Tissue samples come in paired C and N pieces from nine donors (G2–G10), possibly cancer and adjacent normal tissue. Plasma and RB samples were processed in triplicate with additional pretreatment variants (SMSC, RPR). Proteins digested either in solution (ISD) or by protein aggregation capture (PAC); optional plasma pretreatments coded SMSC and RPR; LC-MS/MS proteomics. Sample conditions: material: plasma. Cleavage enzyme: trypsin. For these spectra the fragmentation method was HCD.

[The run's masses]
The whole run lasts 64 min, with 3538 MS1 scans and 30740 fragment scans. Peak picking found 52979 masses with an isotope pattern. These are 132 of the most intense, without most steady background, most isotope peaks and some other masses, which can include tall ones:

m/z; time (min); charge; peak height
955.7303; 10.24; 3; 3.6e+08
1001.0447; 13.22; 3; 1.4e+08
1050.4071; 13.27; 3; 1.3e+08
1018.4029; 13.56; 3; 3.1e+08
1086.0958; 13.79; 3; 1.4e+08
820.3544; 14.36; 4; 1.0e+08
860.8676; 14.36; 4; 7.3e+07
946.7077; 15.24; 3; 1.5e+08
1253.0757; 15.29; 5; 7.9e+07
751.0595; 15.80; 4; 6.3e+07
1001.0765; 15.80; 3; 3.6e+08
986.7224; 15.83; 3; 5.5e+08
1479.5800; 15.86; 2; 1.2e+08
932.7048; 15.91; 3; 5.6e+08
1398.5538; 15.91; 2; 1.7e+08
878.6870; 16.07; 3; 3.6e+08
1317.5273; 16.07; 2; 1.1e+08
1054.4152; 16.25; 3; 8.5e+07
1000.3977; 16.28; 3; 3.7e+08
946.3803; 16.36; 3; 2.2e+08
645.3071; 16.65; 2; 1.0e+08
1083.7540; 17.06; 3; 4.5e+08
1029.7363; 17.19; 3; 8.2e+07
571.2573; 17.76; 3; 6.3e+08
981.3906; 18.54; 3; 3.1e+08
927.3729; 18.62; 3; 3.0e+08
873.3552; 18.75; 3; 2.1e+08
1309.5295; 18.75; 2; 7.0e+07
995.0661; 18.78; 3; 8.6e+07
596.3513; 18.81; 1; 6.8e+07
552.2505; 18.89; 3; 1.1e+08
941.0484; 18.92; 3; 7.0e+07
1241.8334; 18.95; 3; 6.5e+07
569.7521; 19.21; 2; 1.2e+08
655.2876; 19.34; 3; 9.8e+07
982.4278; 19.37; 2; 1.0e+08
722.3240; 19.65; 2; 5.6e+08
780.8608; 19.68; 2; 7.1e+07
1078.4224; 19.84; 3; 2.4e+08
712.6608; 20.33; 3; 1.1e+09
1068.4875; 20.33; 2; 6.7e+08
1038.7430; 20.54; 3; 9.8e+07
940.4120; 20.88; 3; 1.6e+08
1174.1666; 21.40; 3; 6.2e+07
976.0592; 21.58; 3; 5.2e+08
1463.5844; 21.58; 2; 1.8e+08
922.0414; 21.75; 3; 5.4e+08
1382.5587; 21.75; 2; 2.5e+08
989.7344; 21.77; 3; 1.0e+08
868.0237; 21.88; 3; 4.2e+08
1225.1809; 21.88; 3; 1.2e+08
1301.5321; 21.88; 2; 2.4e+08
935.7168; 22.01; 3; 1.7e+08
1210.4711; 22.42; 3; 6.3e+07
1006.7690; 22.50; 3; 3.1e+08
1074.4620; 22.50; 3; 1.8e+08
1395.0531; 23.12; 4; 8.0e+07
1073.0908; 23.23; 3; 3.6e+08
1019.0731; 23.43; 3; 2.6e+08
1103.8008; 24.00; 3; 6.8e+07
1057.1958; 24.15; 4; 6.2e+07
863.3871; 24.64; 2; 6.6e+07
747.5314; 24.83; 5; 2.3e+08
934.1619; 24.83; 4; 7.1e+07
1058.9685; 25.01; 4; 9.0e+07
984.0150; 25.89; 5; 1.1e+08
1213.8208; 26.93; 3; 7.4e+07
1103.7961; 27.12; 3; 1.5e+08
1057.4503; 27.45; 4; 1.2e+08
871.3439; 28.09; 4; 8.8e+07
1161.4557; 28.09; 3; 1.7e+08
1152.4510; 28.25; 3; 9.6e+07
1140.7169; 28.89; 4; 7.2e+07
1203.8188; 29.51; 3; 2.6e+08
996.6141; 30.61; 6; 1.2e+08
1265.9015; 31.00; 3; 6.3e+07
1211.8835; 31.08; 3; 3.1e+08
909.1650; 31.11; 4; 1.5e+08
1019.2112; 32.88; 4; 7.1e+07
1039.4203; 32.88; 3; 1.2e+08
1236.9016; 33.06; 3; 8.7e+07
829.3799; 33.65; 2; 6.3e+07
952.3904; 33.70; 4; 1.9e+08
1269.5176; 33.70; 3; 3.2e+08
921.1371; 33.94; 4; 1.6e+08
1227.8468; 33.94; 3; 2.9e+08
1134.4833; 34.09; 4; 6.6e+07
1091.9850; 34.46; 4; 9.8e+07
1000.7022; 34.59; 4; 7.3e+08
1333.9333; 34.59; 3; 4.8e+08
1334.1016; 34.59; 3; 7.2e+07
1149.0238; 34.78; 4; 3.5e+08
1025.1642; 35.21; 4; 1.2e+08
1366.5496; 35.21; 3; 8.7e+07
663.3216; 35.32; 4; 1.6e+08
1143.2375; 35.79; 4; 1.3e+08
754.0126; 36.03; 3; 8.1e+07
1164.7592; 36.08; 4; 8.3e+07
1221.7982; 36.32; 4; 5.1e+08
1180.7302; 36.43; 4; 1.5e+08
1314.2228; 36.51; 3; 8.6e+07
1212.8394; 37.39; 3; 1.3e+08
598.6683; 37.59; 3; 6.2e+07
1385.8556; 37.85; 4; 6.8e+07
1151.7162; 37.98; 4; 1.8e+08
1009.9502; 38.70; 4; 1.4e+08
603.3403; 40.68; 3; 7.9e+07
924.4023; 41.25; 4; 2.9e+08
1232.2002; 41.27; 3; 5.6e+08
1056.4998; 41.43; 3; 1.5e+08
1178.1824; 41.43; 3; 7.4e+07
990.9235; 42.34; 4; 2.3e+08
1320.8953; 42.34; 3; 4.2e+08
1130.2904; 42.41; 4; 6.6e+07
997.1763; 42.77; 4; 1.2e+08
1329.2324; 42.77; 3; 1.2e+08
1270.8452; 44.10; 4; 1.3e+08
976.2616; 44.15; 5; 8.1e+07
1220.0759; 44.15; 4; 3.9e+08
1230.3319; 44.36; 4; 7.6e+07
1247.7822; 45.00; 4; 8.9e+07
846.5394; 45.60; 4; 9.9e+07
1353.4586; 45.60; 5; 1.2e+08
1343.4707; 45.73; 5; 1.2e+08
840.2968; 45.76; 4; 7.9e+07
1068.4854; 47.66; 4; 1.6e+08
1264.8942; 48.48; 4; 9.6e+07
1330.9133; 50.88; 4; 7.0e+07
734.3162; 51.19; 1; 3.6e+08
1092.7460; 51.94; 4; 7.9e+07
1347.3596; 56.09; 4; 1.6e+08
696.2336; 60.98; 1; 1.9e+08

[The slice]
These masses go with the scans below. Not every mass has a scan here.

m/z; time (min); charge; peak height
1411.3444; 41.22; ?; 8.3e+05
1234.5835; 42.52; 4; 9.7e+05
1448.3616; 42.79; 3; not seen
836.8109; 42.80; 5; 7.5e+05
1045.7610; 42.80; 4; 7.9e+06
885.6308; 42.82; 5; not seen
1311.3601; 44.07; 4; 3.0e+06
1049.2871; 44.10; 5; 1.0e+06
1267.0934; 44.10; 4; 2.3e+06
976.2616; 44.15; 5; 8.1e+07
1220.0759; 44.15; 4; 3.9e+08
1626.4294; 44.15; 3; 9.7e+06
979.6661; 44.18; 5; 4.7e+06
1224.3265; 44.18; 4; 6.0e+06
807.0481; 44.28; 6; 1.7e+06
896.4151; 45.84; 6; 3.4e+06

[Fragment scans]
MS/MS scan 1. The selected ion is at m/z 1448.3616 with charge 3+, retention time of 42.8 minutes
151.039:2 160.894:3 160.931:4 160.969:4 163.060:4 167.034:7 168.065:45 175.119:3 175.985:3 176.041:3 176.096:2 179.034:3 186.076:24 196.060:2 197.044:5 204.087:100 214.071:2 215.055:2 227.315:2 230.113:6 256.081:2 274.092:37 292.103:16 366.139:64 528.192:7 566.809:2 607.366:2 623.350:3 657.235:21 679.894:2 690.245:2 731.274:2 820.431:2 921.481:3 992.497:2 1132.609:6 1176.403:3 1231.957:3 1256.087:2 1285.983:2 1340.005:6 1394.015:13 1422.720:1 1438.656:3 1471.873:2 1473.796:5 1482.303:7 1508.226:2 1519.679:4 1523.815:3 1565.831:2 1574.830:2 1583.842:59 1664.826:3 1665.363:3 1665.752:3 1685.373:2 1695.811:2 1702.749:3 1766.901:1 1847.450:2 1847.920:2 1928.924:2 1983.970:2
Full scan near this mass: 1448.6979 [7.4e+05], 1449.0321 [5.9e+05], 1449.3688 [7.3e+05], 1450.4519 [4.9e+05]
Best candidate: LSLHRPALEDLLLGSEANLTC(cam)TLTGLR carrying about 1378 Da of N-glycan of unsettled composition, taking the precursor as the M+1 isotope peak
Chance of being right: 90%
Ions assigned: y1 at 175.12; y7 at 820.43; y8 at 921.48; b5 at 607.37; b10 at 1132.61; b10++ at 566.81; b11++ at 623.35; b12++ at 679.89; b13 at 1471.87; HexNAc-2H2O at 168.07; HexNAc-H2O at 186.08; HexNAc at 204.09; HexHexNAc at 366.14; Hex2HexNAc at 528.19; Y4+++ at 1231.96; Y5+++ at 1285.98; Y0++ at 1482.30; Y1++ at 1583.84; Y2++ at 1685.37

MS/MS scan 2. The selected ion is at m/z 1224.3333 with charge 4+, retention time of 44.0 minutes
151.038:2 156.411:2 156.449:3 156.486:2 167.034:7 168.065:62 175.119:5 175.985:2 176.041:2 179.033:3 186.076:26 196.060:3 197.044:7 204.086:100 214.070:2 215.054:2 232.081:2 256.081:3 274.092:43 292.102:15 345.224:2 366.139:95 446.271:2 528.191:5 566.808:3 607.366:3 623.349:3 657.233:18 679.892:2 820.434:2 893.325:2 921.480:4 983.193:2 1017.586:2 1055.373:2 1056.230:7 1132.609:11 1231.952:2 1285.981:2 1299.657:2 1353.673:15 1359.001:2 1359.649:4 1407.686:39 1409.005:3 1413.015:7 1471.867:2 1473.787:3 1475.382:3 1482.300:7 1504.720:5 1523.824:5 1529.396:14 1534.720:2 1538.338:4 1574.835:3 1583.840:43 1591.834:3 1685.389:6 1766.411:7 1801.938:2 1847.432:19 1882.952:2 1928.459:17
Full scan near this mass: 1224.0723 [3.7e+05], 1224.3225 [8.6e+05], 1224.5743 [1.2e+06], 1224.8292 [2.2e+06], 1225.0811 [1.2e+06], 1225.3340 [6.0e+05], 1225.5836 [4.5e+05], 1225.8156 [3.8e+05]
Best candidate: LSLHRPALEDLLLGSEANLTC(cam)TLTGLR with an N-glycan of about 1931 Da, composition not settled
Chance of being right: 90%
Ions assigned: y1 at 175.12; y3 at 345.22; y4 at 446.27; y7 at 820.43; y8 at 921.48; b5 at 607.37; b9 at 1017.59; b10 at 1132.61; b10++ at 566.81; b11++ at 623.35; b12++ at 679.89; b13 at 1471.87; HexNAc-2H2O at 168.07; HexNAc-H2O at 186.08; HexNAc at 204.09; HexHexNAc at 366.14; Hex2HexNAc at 528.19; Y1+++ at 1056.23; Y4+++ at 1231.95; Y5+++ at 1285.98; Y0++ at 1482.30; Y1++ at 1583.84; Y2++ at 1685.39; Y3++ at 1766.41; Y4++ at 1847.43; Y5++ at 1928.46

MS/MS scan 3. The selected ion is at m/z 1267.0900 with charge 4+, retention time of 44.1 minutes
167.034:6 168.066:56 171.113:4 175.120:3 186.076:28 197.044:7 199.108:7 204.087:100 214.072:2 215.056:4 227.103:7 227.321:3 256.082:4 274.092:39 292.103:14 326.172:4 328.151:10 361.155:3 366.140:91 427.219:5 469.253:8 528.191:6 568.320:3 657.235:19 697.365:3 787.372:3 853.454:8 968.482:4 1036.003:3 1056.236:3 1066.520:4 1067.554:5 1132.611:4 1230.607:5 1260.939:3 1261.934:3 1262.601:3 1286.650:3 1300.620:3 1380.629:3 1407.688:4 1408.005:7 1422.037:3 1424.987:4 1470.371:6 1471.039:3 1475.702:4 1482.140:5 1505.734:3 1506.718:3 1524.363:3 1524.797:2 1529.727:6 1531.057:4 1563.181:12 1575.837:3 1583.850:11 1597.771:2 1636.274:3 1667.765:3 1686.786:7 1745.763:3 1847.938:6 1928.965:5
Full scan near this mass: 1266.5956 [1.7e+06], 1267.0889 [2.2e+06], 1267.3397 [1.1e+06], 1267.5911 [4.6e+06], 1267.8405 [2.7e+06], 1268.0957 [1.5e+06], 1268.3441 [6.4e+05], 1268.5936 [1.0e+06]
Best candidate: not identified

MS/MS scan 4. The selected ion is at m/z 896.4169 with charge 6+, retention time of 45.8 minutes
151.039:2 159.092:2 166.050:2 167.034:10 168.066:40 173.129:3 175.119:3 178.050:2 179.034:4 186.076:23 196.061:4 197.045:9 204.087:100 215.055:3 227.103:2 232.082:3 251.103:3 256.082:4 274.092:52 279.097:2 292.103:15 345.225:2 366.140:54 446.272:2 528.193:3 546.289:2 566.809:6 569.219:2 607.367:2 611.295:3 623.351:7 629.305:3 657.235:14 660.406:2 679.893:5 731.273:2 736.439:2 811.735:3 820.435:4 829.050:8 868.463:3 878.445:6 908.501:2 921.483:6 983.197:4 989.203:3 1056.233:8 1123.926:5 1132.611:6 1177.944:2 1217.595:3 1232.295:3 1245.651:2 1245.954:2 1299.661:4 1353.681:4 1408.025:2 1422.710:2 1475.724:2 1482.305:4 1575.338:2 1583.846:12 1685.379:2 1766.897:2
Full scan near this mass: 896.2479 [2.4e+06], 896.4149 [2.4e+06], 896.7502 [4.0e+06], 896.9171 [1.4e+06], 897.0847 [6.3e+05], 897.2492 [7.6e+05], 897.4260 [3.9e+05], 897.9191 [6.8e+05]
Best candidate: LSLHRPALEDLLLGSEAN(HexNAc5Hex5NeuAc2)LTC(cam)TLTGLR via the M+2 peak
Chance of being right: 90%
Ions assigned: y1 at 175.12; y3 at 345.23; y4 at 446.27; y6 at 660.41; y7 at 820.44; y8 at 921.48; b5 at 607.37; b10 at 1132.61; b10++ at 566.81; b11++ at 623.35; b12++ at 679.89; b13++ at 736.44; b17++ at 908.50; y14-NH3 at 1475.72; a2 at 173.13; HexNAc-2H2O at 168.07; HexNAc-H2O at 186.08; HexNAc at 204.09; NeuAc-H2O at 274.09; NeuAc at 292.10; HexHexNAc at 366.14; Hex2HexNAc at 528.19; HexHexNAcNeuAc at 657.24; Y1+++ at 1056.23; Y2+++ at 1123.93; Y3+++ at 1177.94; Y0++ at 1482.31; Y1++ at 1583.85; Y2++ at 1685.38

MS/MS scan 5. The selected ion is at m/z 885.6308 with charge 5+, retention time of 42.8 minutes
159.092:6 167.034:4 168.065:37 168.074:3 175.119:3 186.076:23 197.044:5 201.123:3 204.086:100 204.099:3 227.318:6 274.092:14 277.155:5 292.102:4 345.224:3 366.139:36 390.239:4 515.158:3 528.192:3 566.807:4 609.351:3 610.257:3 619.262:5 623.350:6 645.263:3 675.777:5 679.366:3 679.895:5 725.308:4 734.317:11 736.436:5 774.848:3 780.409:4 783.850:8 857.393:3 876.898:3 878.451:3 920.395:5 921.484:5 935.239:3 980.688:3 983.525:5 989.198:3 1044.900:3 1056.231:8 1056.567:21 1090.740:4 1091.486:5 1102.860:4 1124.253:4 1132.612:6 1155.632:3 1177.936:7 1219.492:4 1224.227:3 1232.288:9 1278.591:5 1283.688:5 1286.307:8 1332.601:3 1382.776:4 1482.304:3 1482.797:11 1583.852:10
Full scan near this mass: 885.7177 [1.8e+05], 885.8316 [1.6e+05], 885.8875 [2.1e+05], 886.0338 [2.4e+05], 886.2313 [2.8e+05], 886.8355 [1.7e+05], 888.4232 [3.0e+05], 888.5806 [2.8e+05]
Best candidate: LSLHRPALEDLLLGSEANLTC(cam)TLTGLR plus an N-glycan near 1461 Da; its composition is open
Chance of being right: 90%
Ions assigned: y1 at 175.12; y3 at 345.22; y8 at 921.48; b2 at 201.12; b10 at 1132.61; b10++ at 566.81; b11++ at 623.35; b12++ at 679.90; b13++ at 736.44; HexNAc-2H2O at 168.07; HexNAc-H2O at 186.08; HexNAc at 204.09; HexHexNAc at 366.14; Hex2HexNAc at 528.19; Y1+++ at 1056.23; Y3+++ at 1177.94; Y0++ at 1482.30; Y1++ at 1583.85; Y1+++ M+1 at 1056.57; Y0++ M+1 at 1482.80

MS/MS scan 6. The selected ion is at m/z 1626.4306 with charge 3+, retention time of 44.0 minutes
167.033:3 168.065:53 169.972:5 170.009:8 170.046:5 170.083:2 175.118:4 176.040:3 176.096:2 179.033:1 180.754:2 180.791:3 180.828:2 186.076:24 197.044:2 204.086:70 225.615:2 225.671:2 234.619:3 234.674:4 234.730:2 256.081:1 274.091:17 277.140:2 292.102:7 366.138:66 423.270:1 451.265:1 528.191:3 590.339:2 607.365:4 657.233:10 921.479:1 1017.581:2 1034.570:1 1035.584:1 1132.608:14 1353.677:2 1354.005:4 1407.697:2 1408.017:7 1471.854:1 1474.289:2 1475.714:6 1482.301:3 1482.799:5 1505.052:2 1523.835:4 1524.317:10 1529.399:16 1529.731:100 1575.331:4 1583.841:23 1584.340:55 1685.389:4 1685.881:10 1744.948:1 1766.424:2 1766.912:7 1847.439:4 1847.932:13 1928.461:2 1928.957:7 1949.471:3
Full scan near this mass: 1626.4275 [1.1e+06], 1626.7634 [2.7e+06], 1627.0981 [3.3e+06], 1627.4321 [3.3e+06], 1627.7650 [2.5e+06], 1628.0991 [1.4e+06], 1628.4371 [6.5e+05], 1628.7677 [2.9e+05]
Best candidate: LSLHRPALEDLLLGSEAN(HexNAc4Hex5NeuAc1)LTC(cam)TLTGLR
Chance of being right: 90%
Ions assigned: y1 at 175.12; y8 at 921.48; y9 at 1034.57; b4 at 451.27; b5 at 607.37; b9 at 1017.58; b10 at 1132.61; b13 at 1471.85; b16 at 1744.95; y14-NH3 at 1475.71; b5-NH3 at 590.34; a4 at 423.27; HexNAc-2H2O at 168.07; HexNAc-H2O at 186.08; HexNAc at 204.09; NeuAc-H2O at 274.09; NeuAc at 292.10; HexHexNAc at 366.14; Hex2HexNAc at 528.19; HexHexNAcNeuAc at 657.23; Y0++ at 1482.30; Y1++ at 1583.84; Y2++ at 1685.39; Y4++ at 1847.44; Y5++ at 1928.46; Y0++ M+1 at 1482.80; Y1++ M+1 at 1584.34; Y2++ M+1 at 1685.88; Y4++ M+1 at 1847.93; Y5++ M+1 at 1928.96

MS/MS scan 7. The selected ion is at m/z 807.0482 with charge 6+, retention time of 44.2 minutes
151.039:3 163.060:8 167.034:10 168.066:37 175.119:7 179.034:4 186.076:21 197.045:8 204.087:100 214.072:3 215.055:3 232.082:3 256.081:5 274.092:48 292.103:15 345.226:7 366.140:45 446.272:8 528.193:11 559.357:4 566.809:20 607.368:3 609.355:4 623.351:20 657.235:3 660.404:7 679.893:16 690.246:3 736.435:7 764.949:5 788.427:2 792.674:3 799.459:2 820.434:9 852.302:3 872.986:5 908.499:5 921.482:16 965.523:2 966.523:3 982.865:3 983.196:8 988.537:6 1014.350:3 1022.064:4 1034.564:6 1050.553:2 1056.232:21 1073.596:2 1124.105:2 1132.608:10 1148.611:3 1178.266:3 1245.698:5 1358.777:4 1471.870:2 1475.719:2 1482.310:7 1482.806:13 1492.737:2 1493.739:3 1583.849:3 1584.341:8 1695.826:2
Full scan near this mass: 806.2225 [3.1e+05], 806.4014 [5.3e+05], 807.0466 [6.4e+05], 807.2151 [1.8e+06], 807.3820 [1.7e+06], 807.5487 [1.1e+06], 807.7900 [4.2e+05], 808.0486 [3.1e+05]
Best candidate: LSLHRPALEDLLLGSEAN(HexNAc3Hex6NeuAc1)LTC(cam)TLTGLR via the M+1 peak
Chance of being right: 90%
Ions assigned: y1 at 175.12; y3 at 345.23; y4 at 446.27; y5 at 559.36; y6 at 660.40; y7 at 820.43; y8 at 921.48; y9 at 1034.56; y10 at 1148.61; y14 at 1492.74; b5 at 607.37; b10 at 1132.61; b10++ at 566.81; b11 at 1245.70; b11++ at 623.35; b12 at 1358.78; b12++ at 679.89; b13 at 1471.87; b13++ at 736.44; b14++ at 764.95; b16++ at 872.99; b17++ at 908.50; b18++ at 965.52; b19++ at 1022.06; y14-NH3 at 1475.72; b15-H2O++ at 799.46; HexNAc-2H2O at 168.07; HexNAc-H2O at 186.08; HexNAc at 204.09; NeuAc-H2O at 274.09; NeuAc at 292.10; HexHexNAc at 366.14; Hex2HexNAc at 528.19; HexHexNAcNeuAc at 657.24; Y0+++ at 988.54; Y1+++ at 1056.23; Y0++ at 1482.31; Y1++ at 1583.85; Y0++ M+1 at 1482.81; y14 M+1 at 1493.74; Y1++ M+1 at 1584.34

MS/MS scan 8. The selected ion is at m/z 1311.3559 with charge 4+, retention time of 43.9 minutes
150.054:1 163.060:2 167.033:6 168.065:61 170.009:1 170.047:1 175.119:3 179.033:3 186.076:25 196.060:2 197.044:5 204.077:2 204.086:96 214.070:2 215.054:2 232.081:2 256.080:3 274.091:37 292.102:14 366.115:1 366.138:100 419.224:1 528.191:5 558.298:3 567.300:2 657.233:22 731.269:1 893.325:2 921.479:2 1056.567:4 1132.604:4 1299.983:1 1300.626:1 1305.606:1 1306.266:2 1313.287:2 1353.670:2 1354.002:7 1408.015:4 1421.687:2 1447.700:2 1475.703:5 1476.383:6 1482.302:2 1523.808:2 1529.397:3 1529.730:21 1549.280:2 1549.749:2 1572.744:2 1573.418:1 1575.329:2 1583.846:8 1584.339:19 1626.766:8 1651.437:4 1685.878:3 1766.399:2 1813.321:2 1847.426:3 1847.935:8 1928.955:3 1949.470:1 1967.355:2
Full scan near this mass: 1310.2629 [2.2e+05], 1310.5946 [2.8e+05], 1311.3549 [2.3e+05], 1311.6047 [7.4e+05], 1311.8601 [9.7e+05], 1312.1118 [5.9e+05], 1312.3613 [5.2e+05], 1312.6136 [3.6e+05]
Best candidate: no confident match

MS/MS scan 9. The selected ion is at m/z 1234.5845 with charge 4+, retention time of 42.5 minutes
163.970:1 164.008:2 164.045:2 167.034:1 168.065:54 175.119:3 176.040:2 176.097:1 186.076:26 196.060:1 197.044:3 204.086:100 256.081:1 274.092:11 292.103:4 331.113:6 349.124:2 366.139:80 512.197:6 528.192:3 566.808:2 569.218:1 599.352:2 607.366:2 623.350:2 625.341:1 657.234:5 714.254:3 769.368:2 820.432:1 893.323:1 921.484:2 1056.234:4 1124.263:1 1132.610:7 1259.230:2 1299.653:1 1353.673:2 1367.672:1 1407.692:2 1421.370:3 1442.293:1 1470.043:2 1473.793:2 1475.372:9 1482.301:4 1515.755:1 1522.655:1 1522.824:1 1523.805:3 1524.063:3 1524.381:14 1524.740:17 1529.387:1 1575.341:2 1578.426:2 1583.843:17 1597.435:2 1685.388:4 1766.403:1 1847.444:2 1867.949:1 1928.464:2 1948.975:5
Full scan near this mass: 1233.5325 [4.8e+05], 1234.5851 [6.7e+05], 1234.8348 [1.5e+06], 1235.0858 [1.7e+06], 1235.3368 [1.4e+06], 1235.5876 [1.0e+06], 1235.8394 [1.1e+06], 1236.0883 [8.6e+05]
Best candidate: LSLHRPALEDLLLGSEANLTC(cam)TLTGLR carrying about 1972 Da of N-glycan of unsettled composition
Chance of being right: 90%
Ions assigned: y1 at 175.12; y7 at 820.43; y8 at 921.48; b5 at 607.37; b10 at 1132.61; b10++ at 566.81; b11++ at 623.35; HexNAc-2H2O at 168.07; HexNAc-H2O at 186.08; HexNAc at 204.09; HexHexNAc at 366.14; HexHexNAcFuc at 512.20; Hex2HexNAc at 528.19; Y1+++ at 1056.23; Y0++ at 1482.30; Y1++ at 1583.84; Y2++ at 1685.39; Y3++ at 1766.40; Y4++ at 1847.44; Y5++ at 1928.46

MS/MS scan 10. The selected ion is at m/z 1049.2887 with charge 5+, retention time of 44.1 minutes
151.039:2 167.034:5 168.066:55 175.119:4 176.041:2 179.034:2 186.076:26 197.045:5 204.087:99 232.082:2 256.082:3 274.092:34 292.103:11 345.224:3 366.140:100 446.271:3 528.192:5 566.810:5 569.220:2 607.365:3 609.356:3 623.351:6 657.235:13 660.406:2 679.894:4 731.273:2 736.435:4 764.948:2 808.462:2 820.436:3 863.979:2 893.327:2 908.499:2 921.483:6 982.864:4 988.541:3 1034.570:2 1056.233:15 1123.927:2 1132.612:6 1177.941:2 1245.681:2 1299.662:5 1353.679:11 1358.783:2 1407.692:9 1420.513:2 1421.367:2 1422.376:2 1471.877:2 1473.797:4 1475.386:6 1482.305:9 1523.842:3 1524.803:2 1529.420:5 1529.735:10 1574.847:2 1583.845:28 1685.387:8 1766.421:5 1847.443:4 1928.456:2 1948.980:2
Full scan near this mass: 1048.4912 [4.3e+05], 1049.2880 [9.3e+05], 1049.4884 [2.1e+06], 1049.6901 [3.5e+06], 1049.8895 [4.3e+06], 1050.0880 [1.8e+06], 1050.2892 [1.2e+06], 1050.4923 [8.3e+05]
Best candidate: LSLHRPALEDLLLGSEAN(HexNAc5Hex6NeuAc1)LTC(cam)TLTGLR
Chance of being right: 90%
Ions assigned: y1 at 175.12; y3 at 345.22; y4 at 446.27; y6 at 660.41; y7 at 820.44; y8 at 921.48; y9 at 1034.57; b5 at 607.37; b10 at 1132.61; b10++ at 566.81; b11++ at 623.35; b12 at 1358.78; b12++ at 679.89; b13 at 1471.88; b13++ at 736.44; b14++ at 764.95; b15++ at 808.46; b17++ at 908.50; b16-H2O++ at 863.98; HexNAc-2H2O at 168.07; HexNAc-H2O at 186.08; HexNAc at 204.09; NeuAc-H2O at 274.09; NeuAc at 292.10; HexHexNAc at 366.14; Hex2HexNAc at 528.19; HexHexNAcNeuAc at 657.24; Y0+++ at 988.54; Y1+++ at 1056.23; Y2+++ at 1123.93; Y3+++ at 1177.94; Y0++ at 1482.31; Y1++ at 1583.85; Y2++ at 1685.39; Y3++ at 1766.42; Y4++ at 1847.44; Y5++ at 1928.46

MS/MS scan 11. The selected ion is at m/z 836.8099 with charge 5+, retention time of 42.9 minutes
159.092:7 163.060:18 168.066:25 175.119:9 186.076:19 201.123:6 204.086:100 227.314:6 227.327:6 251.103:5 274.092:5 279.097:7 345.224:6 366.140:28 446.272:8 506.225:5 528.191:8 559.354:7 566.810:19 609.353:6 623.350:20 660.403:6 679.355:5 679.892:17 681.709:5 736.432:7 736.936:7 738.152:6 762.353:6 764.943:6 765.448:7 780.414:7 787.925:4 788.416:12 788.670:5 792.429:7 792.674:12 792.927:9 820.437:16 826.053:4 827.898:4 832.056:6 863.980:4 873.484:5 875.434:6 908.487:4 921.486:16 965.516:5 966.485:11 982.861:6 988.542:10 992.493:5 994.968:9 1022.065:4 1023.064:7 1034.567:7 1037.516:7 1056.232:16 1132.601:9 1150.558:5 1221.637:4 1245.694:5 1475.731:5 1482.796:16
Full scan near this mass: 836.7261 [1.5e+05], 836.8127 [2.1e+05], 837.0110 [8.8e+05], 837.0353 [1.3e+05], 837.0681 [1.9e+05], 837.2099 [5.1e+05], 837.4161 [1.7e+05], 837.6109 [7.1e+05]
Best candidate: LSLHRPALEDLLLGSEANLTC(cam)TLTGLR with an N-glycan of about 1216 Da, composition not settled
Chance of being right: 90%
Ions assigned: y1 at 175.12; y3 at 345.22; y4 at 446.27; y5 at 559.35; y6 at 660.40; y7 at 820.44; y8 at 921.49; y9 at 1034.57; b2 at 201.12; b10 at 1132.60; b10++ at 566.81; b11 at 1245.69; b11++ at 623.35; b12++ at 679.89; b13++ at 736.43; b14++ at 764.94; b18++ at 965.52; b19++ at 1022.07; b19+++ at 681.71; b16-H2O++ at 863.98; HexNAc-2H2O at 168.07; HexNAc-H2O at 186.08; HexNAc at 204.09; HexHexNAc at 366.14; Hex2HexNAc at 528.19; Y1++++ at 792.43; Y0+++ at 988.54; Y1+++ at 1056.23; b13++ M+1 at 736.94; b14++ M+1 at 765.45; Y1++++ M+1 at 792.67; Y1++++ M+2 at 792.93

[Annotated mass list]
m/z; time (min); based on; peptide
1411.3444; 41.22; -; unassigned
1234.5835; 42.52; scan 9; LSLHRPALEDLLLGSEANLTC(cam)TLTGLR plus an N-glycan near 1972 Da; its composition is open
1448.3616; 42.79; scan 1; LSLHRPALEDLLLGSEANLTC(cam)TLTGLR plus an N-glycan near 1378 Da; its composition is open, taking the precursor as the M+1 isotope peak
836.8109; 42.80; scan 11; LSLHRPALEDLLLGSEANLTC(cam)TLTGLR plus an N-glycan near 1216 Da; its composition is open
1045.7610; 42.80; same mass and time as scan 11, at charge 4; LSLHRPALEDLLLGSEANLTC(cam)TLTGLR plus an N-glycan near 1216 Da; its composition is open
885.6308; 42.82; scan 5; LSLHRPALEDLLLGSEANLTC(cam)TLTGLR plus an N-glycan near 1461 Da; its composition is open
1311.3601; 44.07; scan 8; unassigned
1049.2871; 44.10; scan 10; LSLHRPALEDLLLGSEAN(HexNAc5Hex6NeuAc1)LTC(cam)TLTGLR
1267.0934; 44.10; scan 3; unassigned
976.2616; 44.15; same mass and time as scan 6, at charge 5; LSLHRPALEDLLLGSEAN(HexNAc4Hex5NeuAc1)LTC(cam)TLTGLR
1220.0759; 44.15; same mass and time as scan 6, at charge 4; LSLHRPALEDLLLGSEAN(HexNAc4Hex5NeuAc1)LTC(cam)TLTGLR
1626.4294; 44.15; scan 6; LSLHRPALEDLLLGSEAN(HexNAc4Hex5NeuAc1)LTC(cam)TLTGLR
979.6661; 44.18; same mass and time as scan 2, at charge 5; LSLHRPALEDLLLGSEANLTC(cam)TLTGLR carrying about 1931 Da of N-glycan of unsettled composition
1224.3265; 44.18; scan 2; LSLHRPALEDLLLGSEANLTC(cam)TLTGLR carrying about 1931 Da of N-glycan of unsettled composition
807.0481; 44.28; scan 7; LSLHRPALEDLLLGSEAN(HexNAc3Hex6NeuAc1)LTC(cam)TLTGLR via the M+1 peak
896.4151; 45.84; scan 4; LSLHRPALEDLLLGSEAN(HexNAc5Hex5NeuAc2)LTC(cam)TLTGLR via the M+2 peak